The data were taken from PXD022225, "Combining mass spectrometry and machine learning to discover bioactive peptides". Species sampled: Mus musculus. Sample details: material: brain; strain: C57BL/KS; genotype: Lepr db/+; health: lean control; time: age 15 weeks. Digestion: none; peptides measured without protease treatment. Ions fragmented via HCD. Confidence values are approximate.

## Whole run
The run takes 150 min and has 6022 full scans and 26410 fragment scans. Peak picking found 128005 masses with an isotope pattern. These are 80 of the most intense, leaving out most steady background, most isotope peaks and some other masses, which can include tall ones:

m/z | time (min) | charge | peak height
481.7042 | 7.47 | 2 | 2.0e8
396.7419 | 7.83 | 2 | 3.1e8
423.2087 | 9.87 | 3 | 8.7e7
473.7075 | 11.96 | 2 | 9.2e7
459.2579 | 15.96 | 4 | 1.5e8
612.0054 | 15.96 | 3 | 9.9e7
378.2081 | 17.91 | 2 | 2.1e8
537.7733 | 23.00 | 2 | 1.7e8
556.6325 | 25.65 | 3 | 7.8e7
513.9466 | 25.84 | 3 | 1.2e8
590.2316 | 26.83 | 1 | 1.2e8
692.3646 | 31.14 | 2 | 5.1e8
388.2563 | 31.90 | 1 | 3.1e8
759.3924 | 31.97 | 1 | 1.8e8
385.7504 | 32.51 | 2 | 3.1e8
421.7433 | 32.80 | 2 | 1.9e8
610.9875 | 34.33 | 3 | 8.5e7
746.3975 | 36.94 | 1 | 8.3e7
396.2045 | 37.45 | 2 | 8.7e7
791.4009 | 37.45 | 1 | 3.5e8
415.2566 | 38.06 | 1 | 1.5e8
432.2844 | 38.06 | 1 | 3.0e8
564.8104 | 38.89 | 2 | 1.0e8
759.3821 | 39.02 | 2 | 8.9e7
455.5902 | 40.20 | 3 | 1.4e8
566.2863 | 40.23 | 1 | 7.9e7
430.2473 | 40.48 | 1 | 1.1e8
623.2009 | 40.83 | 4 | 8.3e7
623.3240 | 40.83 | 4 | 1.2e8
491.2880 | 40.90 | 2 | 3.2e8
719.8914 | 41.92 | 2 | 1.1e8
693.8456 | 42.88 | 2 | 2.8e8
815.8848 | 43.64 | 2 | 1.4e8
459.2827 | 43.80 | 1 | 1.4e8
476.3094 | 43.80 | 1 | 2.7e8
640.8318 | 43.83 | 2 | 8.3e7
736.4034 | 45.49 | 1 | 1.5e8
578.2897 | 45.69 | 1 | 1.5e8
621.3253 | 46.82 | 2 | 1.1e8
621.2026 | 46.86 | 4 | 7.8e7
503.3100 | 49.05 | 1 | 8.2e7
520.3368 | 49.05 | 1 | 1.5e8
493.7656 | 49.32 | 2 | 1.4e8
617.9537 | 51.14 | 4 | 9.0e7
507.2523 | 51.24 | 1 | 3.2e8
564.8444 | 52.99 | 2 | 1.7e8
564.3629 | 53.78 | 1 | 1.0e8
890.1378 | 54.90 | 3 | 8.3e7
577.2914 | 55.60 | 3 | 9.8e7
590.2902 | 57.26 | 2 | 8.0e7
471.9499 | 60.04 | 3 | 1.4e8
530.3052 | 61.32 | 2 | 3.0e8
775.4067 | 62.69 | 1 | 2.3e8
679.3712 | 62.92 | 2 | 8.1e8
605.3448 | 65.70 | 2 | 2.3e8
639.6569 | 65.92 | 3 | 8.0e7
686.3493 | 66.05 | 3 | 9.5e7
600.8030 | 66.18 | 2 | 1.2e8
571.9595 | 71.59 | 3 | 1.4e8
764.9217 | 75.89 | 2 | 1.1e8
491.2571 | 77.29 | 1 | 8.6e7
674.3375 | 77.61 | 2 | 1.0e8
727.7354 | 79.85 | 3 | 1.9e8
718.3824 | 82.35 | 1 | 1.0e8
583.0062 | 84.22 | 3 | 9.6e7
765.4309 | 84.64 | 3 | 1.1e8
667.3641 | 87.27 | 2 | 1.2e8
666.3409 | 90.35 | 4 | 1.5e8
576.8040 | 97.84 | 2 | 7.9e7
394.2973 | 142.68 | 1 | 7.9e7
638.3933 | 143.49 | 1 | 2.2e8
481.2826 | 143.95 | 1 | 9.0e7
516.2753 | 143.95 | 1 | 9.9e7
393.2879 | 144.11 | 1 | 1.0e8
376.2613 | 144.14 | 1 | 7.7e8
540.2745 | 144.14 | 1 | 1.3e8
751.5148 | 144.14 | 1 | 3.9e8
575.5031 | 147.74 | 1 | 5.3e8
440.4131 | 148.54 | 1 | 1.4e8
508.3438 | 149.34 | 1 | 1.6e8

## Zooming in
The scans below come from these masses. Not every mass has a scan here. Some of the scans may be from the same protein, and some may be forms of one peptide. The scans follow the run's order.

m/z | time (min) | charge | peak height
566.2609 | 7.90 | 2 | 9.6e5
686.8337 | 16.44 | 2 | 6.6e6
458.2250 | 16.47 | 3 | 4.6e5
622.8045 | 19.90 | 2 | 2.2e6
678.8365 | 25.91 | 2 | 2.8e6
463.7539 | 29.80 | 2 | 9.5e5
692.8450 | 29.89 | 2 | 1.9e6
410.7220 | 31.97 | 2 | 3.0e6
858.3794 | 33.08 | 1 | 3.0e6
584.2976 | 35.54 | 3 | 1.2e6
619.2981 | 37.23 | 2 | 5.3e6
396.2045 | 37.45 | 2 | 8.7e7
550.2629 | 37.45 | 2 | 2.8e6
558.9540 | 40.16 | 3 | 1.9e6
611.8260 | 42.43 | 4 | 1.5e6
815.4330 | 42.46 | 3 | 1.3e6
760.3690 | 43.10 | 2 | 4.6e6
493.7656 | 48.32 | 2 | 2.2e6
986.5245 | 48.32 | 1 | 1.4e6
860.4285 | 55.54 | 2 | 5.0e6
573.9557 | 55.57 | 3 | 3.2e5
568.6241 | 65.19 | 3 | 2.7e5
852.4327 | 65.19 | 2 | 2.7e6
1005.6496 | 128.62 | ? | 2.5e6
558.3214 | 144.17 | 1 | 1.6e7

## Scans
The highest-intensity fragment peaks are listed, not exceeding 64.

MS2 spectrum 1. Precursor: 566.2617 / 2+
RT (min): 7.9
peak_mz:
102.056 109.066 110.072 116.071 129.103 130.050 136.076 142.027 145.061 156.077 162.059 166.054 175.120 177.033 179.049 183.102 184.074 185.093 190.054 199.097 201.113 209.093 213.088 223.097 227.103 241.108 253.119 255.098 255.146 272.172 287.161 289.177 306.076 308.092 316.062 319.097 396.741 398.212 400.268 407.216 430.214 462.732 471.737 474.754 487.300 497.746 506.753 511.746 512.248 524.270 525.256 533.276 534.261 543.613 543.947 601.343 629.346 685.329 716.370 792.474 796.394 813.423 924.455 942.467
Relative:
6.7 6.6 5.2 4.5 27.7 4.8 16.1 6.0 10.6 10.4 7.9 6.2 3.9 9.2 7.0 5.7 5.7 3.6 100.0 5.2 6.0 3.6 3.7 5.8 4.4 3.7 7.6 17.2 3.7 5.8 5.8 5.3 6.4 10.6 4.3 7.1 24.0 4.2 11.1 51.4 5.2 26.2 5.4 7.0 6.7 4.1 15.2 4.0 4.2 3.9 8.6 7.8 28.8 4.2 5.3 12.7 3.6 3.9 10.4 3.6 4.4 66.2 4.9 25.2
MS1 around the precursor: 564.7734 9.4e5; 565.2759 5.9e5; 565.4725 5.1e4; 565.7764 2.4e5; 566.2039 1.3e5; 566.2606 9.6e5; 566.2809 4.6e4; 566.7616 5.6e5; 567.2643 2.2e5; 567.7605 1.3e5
Match: [Acetyl]-M[Oxidation]EPDNSPRK
P(correct): 99%
Peaks accounted for: 400.27 = y3, 487.30 = y4, 601.34 = y5, 716.37 = y6, 813.42 = y7, 407.22 = y7^2+, 942.47 = y8, 471.74 = y8^2+, 190.05 = b1, 319.10 = b2, 129.10 = y1-H2O, 796.39 = y7-NH3, 398.21 = y7-H2O^2+, 924.46 = y8-H2O, 462.73 = y8-H2O^2+, 255.10 = b2-CH4SO, 162.06 = a1, 534.26 = prec-CH4SO^2+, 185.09 = internal-SP, 209.09 = internal-EP-H2O, 213.09 = internal-PD, 227.10 = internal-EP, 102.06 = imm E

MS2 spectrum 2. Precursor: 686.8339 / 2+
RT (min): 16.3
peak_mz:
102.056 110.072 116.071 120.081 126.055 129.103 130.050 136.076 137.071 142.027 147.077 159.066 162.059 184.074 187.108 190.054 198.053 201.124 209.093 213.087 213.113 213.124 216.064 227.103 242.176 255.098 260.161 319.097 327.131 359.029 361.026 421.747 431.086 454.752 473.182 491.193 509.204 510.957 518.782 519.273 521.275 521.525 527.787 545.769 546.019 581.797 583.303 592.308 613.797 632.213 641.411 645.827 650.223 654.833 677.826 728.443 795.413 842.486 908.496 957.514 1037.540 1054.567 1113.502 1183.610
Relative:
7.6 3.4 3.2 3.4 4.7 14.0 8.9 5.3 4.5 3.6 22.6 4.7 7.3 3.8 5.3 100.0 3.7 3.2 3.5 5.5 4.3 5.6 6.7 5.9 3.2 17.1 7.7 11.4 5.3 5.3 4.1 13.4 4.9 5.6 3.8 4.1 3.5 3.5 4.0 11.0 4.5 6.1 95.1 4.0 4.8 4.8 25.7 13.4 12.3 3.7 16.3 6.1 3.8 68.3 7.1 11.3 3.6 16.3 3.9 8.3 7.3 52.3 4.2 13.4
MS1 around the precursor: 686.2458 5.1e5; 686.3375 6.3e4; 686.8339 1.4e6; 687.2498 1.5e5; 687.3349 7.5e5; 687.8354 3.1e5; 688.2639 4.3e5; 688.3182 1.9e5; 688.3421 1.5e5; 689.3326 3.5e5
Against scan 1, this peptide measures about 241.14 Da heavier. Recurring here: scan 1's b1 and b2. Moved by the same mass: that scan's y3 to 641.41 (y5 here), y4 to 728.44 (y6 here), y5 to 842.49 (y7 here), y6 to 957.51 (y8 here), y7 to 1054.57 (y9 here).
Match: [Acetyl]-M[Oxidation]EPDNSPRKIQ
P(correct): 99%
Peaks accounted for: 147.08 = y1, 260.16 = y2, 641.41 = y5, 728.44 = y6, 842.49 = y7, 421.75 = y7^2+, 957.51 = y8, 1054.57 = y9, 527.79 = y9^2+, 1183.61 = y10, 592.31 = y10^2+, 190.05 = b1, 319.10 = b2, 1113.50 = b9, 613.80 = b10^2+, 130.05 = y1-NH3, 1037.54 = y9-NH3, 518.78 = y9-H2O^2+, 519.27 = y9-NH3^2+, 583.30 = y10-H2O^2+, 255.10 = b2-CH4SO, 162.06 = a1, 654.83 = prec-CH4SO^2+, 677.83 = prec-H2O^2+, 209.09 = internal-EP-H2O, 213.09 = internal-PD, 227.10 = internal-EP, 327.13 = internal-PDN, 102.06 = imm E

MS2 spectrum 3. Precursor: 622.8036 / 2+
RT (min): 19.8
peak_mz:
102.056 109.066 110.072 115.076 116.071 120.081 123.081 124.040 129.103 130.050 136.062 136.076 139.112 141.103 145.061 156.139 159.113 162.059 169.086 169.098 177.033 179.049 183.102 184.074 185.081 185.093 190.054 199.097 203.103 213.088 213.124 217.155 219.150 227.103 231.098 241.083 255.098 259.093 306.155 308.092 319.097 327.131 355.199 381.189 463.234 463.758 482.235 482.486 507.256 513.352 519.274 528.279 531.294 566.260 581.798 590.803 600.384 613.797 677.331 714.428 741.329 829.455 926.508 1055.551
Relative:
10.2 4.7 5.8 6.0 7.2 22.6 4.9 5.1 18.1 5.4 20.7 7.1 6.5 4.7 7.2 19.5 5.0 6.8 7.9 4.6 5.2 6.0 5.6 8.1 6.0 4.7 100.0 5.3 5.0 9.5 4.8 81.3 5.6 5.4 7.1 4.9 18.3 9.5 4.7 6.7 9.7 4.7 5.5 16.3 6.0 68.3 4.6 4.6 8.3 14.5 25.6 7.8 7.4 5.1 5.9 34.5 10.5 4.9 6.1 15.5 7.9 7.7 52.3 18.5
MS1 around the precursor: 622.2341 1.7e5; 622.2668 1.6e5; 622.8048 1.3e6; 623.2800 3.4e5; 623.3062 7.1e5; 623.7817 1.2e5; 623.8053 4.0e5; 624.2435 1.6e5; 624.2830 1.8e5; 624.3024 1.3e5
Against scan 1, this peptide measures about 113.08 Da heavier. The peaks in common include scan 1's b1 and b2. Shifted by that mass: scan 1's y3 to 513.35 (y4 here), y4 to 600.38 (y5 here), y5 to 714.43 (y6 here), y6 to 829.46 (y7 here), y7 to 926.51 (y8 here).
Match: [Acetyl]-M[Oxidation]EPDNSPRKI
P(correct): 99%
Peaks accounted for: 513.35 = y4, 600.38 = y5, 714.43 = y6, 829.46 = y7, 926.51 = y8, 463.76 = y8^2+, 1055.55 = y9, 528.28 = y9^2+, 190.05 = b1, 319.10 = b2, 519.27 = y9-H2O^2+, 255.10 = b2-CH4SO, 162.06 = a1, 590.80 = prec-CH4SO^2+, 613.80 = prec-H2O^2+, 185.09 = internal-SP, 213.09 = internal-PD, 227.10 = internal-EP, 327.13 = internal-PDN, 102.06 = imm E

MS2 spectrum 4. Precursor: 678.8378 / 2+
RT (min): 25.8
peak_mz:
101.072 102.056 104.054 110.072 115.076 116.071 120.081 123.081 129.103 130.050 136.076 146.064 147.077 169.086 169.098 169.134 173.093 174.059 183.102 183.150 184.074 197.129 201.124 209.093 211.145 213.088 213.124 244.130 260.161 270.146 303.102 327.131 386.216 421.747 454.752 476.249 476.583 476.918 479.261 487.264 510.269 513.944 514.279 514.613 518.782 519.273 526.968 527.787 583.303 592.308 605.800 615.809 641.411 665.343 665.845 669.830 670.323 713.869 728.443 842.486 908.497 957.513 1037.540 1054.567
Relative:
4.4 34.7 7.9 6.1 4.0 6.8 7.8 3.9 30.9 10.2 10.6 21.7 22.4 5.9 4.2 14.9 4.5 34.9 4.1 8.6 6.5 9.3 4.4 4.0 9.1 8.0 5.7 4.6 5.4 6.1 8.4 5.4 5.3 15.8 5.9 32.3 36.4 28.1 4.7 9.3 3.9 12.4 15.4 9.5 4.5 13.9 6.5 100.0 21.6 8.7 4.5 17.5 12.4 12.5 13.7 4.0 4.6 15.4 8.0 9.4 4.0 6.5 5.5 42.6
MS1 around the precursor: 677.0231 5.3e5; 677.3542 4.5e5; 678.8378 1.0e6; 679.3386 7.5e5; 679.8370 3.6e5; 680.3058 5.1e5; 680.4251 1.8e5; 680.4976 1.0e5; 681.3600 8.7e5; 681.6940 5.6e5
Compared with scan 2, the neutral mass is about 15.99 Da lighter. Recurring here: scan 2's y5, y6, y7, y7^2+, y8, y9, y9^2+ and y10^2+. Shifted by that mass, divided by the ion's charge: scan 2's b1 to 174.06, b2 to 303.10, b10^2+ to 605.80.
Match: [Acetyl]-MEPDNSPRKIQ
P(correct): 99%
Peaks accounted for: 147.08 = y1, 260.16 = y2, 641.41 = y5, 728.44 = y6, 842.49 = y7, 421.75 = y7^2+, 957.51 = y8, 479.26 = y8^2+, 1054.57 = y9, 527.79 = y9^2+, 592.31 = y10^2+, 174.06 = b1, 303.10 = b2, 605.80 = b10^2+, 130.05 = y1-NH3, 1037.54 = y9-NH3, 518.78 = y9-H2O^2+, 519.27 = y9-NH3^2+, 583.30 = y10-H2O^2+, 146.06 = a1, 669.83 = prec-H2O^2+, 670.32 = prec-NH3^2+, 213.09 = internal-PD, 327.13 = internal-PDN, 101.07 = imm Q, 102.06 = imm E, 104.05 = imm M

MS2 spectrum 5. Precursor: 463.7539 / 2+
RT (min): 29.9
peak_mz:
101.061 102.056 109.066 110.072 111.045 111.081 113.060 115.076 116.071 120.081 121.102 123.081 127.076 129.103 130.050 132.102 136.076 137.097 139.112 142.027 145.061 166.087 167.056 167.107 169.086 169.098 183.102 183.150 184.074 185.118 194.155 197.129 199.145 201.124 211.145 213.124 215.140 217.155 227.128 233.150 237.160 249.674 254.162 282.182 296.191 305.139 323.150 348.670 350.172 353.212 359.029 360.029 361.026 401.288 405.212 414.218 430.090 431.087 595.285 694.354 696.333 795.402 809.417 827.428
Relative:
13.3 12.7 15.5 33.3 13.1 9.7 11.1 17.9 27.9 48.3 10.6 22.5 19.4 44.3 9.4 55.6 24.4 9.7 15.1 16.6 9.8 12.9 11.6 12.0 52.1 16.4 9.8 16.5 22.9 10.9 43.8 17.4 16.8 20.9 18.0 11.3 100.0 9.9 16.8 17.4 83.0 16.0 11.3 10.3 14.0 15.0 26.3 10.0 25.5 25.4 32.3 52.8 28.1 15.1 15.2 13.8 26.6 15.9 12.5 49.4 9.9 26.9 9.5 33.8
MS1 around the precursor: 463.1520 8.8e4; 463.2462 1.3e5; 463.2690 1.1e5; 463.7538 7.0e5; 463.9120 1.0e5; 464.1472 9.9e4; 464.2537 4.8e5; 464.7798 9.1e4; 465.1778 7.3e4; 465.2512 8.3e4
Match: VPRPEDTL
P(correct): 95%
Peaks accounted for: 132.10 = y1, 233.15 = y2, 827.43 = y7, 414.22 = y7^2+, 197.13 = b2, 694.35 = b6, 795.40 = b7, 215.14 = y2-H2O, 809.42 = y7-H2O, 405.21 = y7-H2O^2+, 595.29 = internal-PRPED, 696.33 = internal-PRPEDT, 102.06 = imm E

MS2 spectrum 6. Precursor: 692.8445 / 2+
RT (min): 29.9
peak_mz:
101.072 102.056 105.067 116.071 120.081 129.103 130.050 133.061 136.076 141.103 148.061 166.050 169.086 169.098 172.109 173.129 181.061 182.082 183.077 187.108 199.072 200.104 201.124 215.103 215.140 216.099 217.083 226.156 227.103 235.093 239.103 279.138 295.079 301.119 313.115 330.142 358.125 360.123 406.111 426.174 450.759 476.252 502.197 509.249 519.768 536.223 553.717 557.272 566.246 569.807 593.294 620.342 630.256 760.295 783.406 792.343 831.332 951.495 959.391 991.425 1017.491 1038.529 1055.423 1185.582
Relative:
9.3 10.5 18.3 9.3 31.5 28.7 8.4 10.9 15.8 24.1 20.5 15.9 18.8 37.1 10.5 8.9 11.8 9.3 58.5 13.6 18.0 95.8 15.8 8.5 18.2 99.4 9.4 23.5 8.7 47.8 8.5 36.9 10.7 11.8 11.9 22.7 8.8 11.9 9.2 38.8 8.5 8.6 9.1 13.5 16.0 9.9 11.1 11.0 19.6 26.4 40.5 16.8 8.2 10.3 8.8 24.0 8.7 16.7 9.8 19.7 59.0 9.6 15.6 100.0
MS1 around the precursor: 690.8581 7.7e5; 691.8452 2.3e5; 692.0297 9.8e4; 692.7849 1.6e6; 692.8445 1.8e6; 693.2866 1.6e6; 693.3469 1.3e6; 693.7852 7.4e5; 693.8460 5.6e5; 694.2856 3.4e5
Match: AQPAPKPEPSFSE
P(correct): 99%
Peaks accounted for: 148.06 = y1, 235.09 = y2, 566.25 = y5, 792.34 = y7, 1017.49 = y9, 509.25 = y9^2+, 1185.58 = y11, 593.29 = y11^2+, 200.10 = b2, 130.05 = y1-H2O, 217.08 = y2-H2O, 183.08 = b2-NH3, 172.11 = a2, 620.34 = internal-PAPKPE, 101.07 = imm Q, 102.06 = imm E, 120.08 = imm F

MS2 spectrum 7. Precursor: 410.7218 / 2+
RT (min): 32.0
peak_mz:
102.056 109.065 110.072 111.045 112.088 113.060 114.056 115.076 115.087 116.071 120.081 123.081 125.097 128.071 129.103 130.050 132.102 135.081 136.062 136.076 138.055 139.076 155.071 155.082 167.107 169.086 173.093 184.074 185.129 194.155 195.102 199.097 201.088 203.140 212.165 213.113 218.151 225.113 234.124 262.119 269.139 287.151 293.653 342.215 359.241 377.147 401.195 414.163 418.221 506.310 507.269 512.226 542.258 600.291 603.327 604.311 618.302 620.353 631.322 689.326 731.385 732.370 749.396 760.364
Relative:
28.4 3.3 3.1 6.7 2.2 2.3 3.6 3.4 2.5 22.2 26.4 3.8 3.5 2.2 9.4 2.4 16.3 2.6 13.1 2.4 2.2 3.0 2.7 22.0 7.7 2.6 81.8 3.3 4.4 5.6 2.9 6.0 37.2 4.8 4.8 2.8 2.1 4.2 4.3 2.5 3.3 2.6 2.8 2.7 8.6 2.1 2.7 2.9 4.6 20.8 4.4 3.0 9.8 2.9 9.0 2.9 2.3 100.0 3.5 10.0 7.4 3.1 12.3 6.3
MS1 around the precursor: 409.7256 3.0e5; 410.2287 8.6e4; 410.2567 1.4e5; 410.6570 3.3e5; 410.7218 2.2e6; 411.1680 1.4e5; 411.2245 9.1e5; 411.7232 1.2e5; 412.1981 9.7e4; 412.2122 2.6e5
Match: AENFRAL
P(correct): 90%
Peaks accounted for: 132.10 = y1, 203.14 = y2, 359.24 = y3, 506.31 = y4, 620.35 = y5, 749.40 = y6, 201.09 = b2, 618.30 = b5, 185.13 = y2-H2O, 342.22 = y3-NH3, 603.33 = y5-NH3, 731.39 = y6-H2O, 732.37 = y6-NH3, 600.29 = b5-H2O, 173.09 = a2, 234.12 = internal-NF-CO, 262.12 = internal-NF, 418.22 = internal-NFR, 102.06 = imm E, 112.09 = imm R-NH3, 120.08 = imm F

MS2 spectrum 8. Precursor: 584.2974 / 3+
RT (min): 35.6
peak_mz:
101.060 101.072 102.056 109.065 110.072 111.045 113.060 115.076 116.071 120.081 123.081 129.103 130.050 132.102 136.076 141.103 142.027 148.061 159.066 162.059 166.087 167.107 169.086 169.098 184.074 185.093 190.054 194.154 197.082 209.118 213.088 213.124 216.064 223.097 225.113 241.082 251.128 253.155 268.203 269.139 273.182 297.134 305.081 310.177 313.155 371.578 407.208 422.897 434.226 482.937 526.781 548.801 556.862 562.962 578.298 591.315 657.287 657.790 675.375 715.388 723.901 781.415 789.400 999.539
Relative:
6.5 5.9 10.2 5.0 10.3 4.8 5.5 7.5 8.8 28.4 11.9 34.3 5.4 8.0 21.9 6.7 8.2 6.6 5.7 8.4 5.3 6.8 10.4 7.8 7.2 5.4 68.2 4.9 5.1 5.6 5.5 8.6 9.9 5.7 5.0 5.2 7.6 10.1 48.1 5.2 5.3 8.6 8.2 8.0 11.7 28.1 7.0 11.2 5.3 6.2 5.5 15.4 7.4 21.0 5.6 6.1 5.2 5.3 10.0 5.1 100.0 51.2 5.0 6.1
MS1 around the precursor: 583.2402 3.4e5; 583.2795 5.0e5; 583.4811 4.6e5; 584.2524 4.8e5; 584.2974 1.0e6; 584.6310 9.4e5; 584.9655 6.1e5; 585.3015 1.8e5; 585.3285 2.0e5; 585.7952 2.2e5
Match: [Acetyl]-M[Oxidation]DPSAALHRRPAGGSLG
P(correct): 60%
Not ruled out: something else (40%)
Peaks accounted for: 675.38 = y14^2+, 723.90 = y15^2+, 482.94 = y15^3+, 781.42 = y16^2+, 190.05 = b1, 305.08 = b2, 715.39 = y15-NH3^2+, 241.08 = b2-CH4SO, 162.06 = a1, 562.96 = prec-CH4SO^3+, 110.07 = imm H

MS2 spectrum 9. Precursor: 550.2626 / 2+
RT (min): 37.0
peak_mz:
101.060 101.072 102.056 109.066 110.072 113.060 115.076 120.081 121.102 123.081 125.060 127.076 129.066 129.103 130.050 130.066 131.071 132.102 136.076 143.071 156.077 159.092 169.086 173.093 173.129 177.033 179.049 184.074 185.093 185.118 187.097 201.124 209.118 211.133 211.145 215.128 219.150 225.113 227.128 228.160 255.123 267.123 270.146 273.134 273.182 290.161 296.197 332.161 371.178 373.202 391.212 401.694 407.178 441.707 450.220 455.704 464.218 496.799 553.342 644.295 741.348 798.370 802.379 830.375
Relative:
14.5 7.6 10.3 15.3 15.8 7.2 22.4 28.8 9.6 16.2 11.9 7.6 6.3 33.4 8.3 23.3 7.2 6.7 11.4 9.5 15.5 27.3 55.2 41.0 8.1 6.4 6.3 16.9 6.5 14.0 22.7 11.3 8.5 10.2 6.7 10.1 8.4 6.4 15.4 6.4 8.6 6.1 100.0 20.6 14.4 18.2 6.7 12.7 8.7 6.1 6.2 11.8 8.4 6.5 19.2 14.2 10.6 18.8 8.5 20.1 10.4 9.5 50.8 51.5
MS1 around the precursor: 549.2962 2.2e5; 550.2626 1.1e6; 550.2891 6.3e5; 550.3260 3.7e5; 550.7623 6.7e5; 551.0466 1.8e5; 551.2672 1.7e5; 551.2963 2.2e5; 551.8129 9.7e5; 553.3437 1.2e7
Match: unassigned

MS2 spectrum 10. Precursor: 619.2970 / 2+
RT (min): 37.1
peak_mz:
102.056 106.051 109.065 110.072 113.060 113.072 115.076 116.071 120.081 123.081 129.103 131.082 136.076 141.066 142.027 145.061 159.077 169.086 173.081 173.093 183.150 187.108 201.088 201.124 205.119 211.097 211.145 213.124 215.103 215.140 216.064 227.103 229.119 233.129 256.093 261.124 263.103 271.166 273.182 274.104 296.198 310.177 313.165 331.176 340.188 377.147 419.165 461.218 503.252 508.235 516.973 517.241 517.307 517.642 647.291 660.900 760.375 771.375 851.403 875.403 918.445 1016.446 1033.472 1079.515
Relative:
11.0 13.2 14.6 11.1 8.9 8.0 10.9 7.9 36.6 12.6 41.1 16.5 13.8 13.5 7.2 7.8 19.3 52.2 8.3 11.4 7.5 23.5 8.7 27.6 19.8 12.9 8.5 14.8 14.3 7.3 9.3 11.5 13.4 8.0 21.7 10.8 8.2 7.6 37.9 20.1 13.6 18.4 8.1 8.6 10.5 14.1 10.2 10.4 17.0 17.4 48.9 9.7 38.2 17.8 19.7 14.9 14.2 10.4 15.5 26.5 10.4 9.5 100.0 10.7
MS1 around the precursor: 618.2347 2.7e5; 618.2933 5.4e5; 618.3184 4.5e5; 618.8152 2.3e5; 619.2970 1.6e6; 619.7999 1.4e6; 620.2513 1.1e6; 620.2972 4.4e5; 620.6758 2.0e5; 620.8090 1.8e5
Match: GTDLNRNFDVS
P(correct): 99%
Peaks accounted for: 106.05 = y1, 205.12 = y2, 851.40 = y7, 1079.52 = y9, 159.08 = b2, 274.10 = b3, 771.38 = b7, 918.45 = b8, 1033.47 = b9, 517.24 = b9^2+, 187.11 = y2-H2O, 141.07 = b2-H2O, 256.09 = b3-H2O, 1016.45 = b9-NH3, 508.24 = b9-H2O^2+, 131.08 = a2, 377.15 = internal-NFD, 120.08 = imm F

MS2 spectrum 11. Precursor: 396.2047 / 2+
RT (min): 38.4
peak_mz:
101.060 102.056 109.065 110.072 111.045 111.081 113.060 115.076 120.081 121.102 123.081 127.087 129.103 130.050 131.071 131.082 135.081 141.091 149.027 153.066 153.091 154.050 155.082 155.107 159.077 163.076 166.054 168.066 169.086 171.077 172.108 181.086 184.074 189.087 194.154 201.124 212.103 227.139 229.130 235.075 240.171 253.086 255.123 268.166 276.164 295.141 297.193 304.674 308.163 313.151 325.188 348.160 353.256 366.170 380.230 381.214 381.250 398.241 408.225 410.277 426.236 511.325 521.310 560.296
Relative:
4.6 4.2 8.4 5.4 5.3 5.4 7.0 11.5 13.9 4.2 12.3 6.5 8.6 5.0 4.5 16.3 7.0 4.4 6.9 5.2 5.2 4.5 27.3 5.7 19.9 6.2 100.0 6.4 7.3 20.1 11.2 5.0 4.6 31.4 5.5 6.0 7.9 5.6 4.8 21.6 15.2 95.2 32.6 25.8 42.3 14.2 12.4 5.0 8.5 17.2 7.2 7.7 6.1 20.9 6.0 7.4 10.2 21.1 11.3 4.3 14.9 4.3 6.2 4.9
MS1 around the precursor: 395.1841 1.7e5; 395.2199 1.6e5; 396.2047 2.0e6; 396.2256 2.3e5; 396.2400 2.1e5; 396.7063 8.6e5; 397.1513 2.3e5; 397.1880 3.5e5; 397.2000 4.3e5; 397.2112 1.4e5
Match: no confident match

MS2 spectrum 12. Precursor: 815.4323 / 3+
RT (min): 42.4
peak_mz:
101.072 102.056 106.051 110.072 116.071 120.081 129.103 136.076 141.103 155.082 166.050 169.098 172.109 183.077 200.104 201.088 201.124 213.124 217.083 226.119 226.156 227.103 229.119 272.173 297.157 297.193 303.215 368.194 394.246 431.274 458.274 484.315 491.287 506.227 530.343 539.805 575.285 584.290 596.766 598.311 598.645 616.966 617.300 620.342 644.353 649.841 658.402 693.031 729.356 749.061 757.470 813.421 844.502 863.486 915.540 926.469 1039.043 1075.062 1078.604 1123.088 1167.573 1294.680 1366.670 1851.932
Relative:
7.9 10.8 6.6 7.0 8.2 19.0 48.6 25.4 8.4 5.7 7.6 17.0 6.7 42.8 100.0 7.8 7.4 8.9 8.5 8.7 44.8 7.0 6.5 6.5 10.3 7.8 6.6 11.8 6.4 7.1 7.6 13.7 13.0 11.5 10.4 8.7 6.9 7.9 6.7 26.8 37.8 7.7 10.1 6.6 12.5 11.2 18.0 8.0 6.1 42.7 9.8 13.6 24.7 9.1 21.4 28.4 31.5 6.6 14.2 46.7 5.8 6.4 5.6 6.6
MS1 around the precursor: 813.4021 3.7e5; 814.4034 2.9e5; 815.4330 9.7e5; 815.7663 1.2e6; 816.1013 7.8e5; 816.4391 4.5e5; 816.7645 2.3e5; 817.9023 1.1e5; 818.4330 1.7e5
Against scan 6, this peptide measures about 1059.60 Da heavier. The peaks in common include scan 6's b2. Shifted by that mass, divided by the ion's charge: scan 6's y2 to 1294.68 (y11 here), y7 to 1851.93 (y16 here), y9^2+ to 1039.04 (y18^2+ here), y11^2+ to 1123.09 (y20^2+ here).
Match: AQPAPKPEPSFSEYASVQVQRK
P(correct): 99%
Peaks accounted for: 303.22 = y2, 431.27 = y3, 530.34 = y4, 658.40 = y5, 757.47 = y6, 844.50 = y7, 915.54 = y8, 458.27 = y8^2+, 1078.60 = y9, 539.81 = y9^2+, 1294.68 = y11, 813.42 = y14^2+, 1851.93 = y16, 926.47 = y16^2+, 1039.04 = y18^2+, 1123.09 = y20^2+, 749.06 = y20^3+, 200.10 = b2, 297.16 = b3, 368.19 = b4, 1366.67 = b13, 129.10 = y1-H2O, 183.08 = b2-NH3, 172.11 = a2, 141.10 = internal-PA-CO, 169.10 = internal-PA, 217.08 = internal-SE, 226.12 = internal-QP, 226.16 = internal-PK, 227.10 = internal-PE, 297.19 = internal-APK, 394.25 = internal-PAPK, 620.34 = internal-PAPKPE, 101.07 = imm Q, 102.06 = imm E, 120.08 = imm F, 136.08 = imm Y

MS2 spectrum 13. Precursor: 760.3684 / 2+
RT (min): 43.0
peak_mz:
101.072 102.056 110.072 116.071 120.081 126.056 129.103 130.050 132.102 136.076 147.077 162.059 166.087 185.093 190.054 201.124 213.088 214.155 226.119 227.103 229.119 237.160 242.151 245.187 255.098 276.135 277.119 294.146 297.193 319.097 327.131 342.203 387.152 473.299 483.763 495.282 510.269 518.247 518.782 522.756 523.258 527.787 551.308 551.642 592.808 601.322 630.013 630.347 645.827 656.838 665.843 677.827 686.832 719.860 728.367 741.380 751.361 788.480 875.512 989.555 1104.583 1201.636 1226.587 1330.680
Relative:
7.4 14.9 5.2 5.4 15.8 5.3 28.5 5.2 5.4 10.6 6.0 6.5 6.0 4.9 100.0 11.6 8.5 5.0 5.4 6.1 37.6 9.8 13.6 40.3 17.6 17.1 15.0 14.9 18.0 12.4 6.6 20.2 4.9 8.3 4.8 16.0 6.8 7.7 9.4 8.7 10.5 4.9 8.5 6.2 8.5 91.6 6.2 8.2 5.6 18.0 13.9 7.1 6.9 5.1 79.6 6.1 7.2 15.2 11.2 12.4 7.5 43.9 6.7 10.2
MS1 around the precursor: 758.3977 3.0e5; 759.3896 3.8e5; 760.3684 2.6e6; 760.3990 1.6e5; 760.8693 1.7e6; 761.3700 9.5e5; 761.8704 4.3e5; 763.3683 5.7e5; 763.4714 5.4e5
Against scan 2, the neutral mass is about 147.07 Da heavier. The peaks in common include that scan's b1 and b2. Moved by the same mass, divided by the ion's charge: that scan's y1 to 294.15 (y2 here), y5 to 788.48 (y6 here), y6 to 875.51 (y7 here), y7 to 989.56 (y8 here), y7^2+ to 495.28 (y8^2+ here).
Match: [Acetyl]-M[Oxidation]EPDNSPRKIQF
P(correct): 99%
Peaks accounted for: 166.09 = y1, 294.15 = y2, 788.48 = y6, 875.51 = y7, 989.56 = y8, 495.28 = y8^2+, 1104.58 = y9, 1201.64 = y10, 601.32 = y10^2+, 1330.68 = y11, 665.84 = y11^2+, 190.05 = b1, 319.10 = b2, 1226.59 = b10, 677.83 = b11^2+, 276.14 = y2-H2O, 277.12 = y2-NH3, 592.81 = y10-NH3^2+, 656.84 = y11-H2O^2+, 255.10 = b2-CH4SO, 162.06 = a1, 728.37 = prec-CH4SO^2+, 751.36 = prec-H2O^2+, 185.09 = internal-SP, 213.09 = internal-PD, 214.16 = internal-IQ-CO, 227.10 = internal-EP, 242.15 = internal-IQ, 327.13 = internal-PDN, 101.07 = imm Q, 102.06 = imm E, 120.08 = imm F

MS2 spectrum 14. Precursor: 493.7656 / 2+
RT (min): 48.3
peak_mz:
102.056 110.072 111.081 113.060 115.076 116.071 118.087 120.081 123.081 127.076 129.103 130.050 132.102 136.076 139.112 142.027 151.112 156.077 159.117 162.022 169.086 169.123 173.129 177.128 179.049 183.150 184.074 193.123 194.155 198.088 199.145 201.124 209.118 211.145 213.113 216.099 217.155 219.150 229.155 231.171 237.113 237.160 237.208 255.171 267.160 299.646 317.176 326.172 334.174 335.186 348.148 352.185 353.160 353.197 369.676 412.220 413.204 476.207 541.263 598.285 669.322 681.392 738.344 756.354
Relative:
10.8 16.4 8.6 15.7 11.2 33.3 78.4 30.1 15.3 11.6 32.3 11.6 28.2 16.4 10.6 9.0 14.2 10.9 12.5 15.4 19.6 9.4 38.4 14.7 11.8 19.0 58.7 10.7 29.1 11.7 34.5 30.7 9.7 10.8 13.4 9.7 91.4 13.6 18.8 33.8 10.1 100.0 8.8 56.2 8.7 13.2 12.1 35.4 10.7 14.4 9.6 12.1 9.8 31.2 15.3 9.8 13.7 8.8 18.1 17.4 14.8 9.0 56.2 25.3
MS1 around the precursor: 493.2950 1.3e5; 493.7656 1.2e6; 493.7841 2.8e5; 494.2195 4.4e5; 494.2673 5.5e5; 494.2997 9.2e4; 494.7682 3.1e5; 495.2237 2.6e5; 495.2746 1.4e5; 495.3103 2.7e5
Match: PLDSQGASLV
P(correct): 99%
Peaks accounted for: 118.09 = y1, 231.17 = y2, 211.15 = b2, 326.17 = b3, 413.20 = b4, 541.26 = b5, 598.29 = b6, 669.32 = b7, 756.35 = b8, 738.34 = b8-H2O, 183.15 = a2, 198.09 = internal-GAS-H2O, 216.10 = internal-GAS

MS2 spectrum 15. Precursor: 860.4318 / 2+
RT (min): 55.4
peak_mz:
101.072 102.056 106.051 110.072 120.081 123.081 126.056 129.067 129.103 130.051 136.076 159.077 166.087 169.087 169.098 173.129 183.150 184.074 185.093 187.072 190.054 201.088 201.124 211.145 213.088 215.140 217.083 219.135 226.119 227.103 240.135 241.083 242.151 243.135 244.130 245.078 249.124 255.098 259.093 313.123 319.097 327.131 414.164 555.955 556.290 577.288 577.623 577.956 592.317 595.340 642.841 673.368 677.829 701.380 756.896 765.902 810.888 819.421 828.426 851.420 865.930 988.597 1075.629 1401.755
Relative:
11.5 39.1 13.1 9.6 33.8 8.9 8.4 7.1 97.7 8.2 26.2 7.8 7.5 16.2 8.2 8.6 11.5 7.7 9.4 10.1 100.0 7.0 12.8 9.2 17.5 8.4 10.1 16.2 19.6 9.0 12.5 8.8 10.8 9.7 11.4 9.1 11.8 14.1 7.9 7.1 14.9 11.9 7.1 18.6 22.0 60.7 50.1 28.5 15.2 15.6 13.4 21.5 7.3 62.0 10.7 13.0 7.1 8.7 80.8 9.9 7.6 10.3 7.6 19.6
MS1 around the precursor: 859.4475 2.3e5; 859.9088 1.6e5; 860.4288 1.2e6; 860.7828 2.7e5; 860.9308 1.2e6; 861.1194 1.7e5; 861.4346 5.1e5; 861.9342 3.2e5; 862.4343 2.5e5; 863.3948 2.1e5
Against scan 13, this peptide measures about 200.13 Da heavier. Recurring here: scan 13's b1, b2 and b11^2+. Shifted by that mass, divided by the ion's charge: scan 13's y6 to 988.60 (y8 here), y7 to 1075.63 (y9 here), y8^2+ to 595.34 (y10^2+ here), y10 to 1401.76 (y12 here), y10^2+ to 701.38 (y12^2+ here).
Match: [Acetyl]-M[Oxidation]EPDNSPRKIQFTV
P(correct): 99%
Peaks accounted for: 219.14 = y2, 988.60 = y8, 1075.63 = y9, 595.34 = y10^2+, 1401.76 = y12, 701.38 = y12^2+, 765.90 = y13^2+, 190.05 = b1, 319.10 = b2, 677.83 = b11^2+, 201.12 = y2-H2O, 756.90 = y13-H2O^2+, 255.10 = b2-CH4SO, 828.43 = prec-CH4SO^2+, 851.42 = prec-H2O^2+, 327.13 = internal-PDN, 414.16 = internal-PDNS, 101.07 = imm Q, 102.06 = imm E, 120.08 = imm F

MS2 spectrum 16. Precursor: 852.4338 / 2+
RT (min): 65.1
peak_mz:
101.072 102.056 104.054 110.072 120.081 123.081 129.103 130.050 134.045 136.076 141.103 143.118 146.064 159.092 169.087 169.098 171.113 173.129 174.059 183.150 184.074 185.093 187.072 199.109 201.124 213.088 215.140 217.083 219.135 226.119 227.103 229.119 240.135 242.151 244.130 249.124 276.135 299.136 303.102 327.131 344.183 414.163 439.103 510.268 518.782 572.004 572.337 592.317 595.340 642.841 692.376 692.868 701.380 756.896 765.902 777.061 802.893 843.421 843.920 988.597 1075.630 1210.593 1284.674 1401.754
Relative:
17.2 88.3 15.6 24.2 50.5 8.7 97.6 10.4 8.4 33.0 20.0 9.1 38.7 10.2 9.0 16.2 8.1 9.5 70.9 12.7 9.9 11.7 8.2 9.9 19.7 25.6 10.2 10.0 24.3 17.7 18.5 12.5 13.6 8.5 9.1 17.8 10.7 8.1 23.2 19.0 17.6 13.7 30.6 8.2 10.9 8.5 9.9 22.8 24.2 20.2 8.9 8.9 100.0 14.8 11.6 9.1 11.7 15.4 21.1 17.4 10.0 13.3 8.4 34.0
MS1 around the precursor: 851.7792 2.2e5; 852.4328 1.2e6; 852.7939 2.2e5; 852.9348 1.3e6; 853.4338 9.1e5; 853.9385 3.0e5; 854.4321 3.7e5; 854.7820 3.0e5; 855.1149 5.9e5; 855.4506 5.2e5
Against scan 15, this peptide measures about 16.00 Da lighter. Shared peaks include that scan's y2, y8, y9, y10^2+, y12, y12^2+ and y13^2+. Moved by the same mass: that scan's b1 to 174.06, b2 to 303.10.
Match: [Acetyl]-MEPDNSPRKIQFTV
P(correct): 99%
Peaks accounted for: 219.14 = y2, 988.60 = y8, 1075.63 = y9, 595.34 = y10^2+, 1401.75 = y12, 701.38 = y12^2+, 765.90 = y13^2+, 174.06 = b1, 303.10 = b2, 1210.59 = b10, 201.12 = y2-H2O, 692.38 = y12-H2O^2+, 692.87 = y12-NH3^2+, 756.90 = y13-H2O^2+, 146.06 = a1, 843.42 = prec-H2O^2+, 843.92 = prec-NH3^2+, 185.09 = internal-SP, 199.11 = internal-EP-CO, 213.09 = internal-PD, 227.10 = internal-EP, 242.15 = internal-IQ, 249.12 = internal-FT, 276.14 = internal-QF, 299.14 = internal-NSP, 327.13 = internal-PDN, 414.16 = internal-PDNS, 101.07 = imm Q, 102.06 = imm E, 104.05 = imm M, 120.08 = imm F

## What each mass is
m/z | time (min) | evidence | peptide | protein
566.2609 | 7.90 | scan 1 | [Acetyl]-M[Oxidation]EPDNSPRK | Ppp1r1a
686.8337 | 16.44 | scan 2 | [Acetyl]-M[Oxidation]EPDNSPRKIQ | Ppp1r1a
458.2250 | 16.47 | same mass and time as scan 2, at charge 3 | [Acetyl]-M[Oxidation]EPDNSPRKIQ | Ppp1r1a
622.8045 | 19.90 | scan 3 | [Acetyl]-M[Oxidation]EPDNSPRKI | Ppp1r1a
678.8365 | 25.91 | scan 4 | [Acetyl]-MEPDNSPRKIQ | Ppp1r1a
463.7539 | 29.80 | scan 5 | VPRPEDTL | Sirpa
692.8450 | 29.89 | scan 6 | AQPAPKPEPSFSE | Sirpa
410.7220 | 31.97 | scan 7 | AENFRAL | -
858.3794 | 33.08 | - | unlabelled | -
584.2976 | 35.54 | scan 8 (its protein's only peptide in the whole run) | [Acetyl]-M[Oxidation]DPSAALHRRPAGGSLG (uncertain) | Rab12, if the peptide is right (rests on one peptide)
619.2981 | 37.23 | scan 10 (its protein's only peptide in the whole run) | GTDLNRNFDVS | Cpa3 (rests on one peptide)
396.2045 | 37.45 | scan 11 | unlabelled | -
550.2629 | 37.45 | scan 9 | unlabelled | -
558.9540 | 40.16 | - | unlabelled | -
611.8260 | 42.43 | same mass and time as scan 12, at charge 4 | AQPAPKPEPSFSEYASVQVQRK | Sirpa
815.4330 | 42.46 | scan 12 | AQPAPKPEPSFSEYASVQVQRK | Sirpa
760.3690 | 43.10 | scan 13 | [Acetyl]-M[Oxidation]EPDNSPRKIQF | Ppp1r1a
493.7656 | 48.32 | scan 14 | PLDSQGASLV | Ppp1r1a
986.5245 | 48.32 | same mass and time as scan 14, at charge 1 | PLDSQGASLV | Ppp1r1a
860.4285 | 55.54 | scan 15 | [Acetyl]-M[Oxidation]EPDNSPRKIQFTV | Ppp1r1a
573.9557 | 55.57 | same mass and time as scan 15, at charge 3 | [Acetyl]-M[Oxidation]EPDNSPRKIQFTV | Ppp1r1a
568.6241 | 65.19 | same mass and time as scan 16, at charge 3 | [Acetyl]-MEPDNSPRKIQFTV | Ppp1r1a
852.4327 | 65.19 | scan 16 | [Acetyl]-MEPDNSPRKIQFTV | Ppp1r1a
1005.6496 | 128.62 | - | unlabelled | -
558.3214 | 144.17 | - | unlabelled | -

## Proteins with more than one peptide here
- Scans 1, 2, 3, 4, 13, 14, 15 and 16: 6 peptides of Protein phosphatase 1 regulatory subunit 1A (Ppp1r1a, Q9ERT9). These scans cover residues 1-14 and 162-171 of its 171 residues.
- Scans 5, 6 and 12: 3 peptides of Tyrosine-protein phosphatase non-receptor type substrate 1 (Sirpa, P97797). These scans cover residues 472-479 and 492-513 of its 513 residues.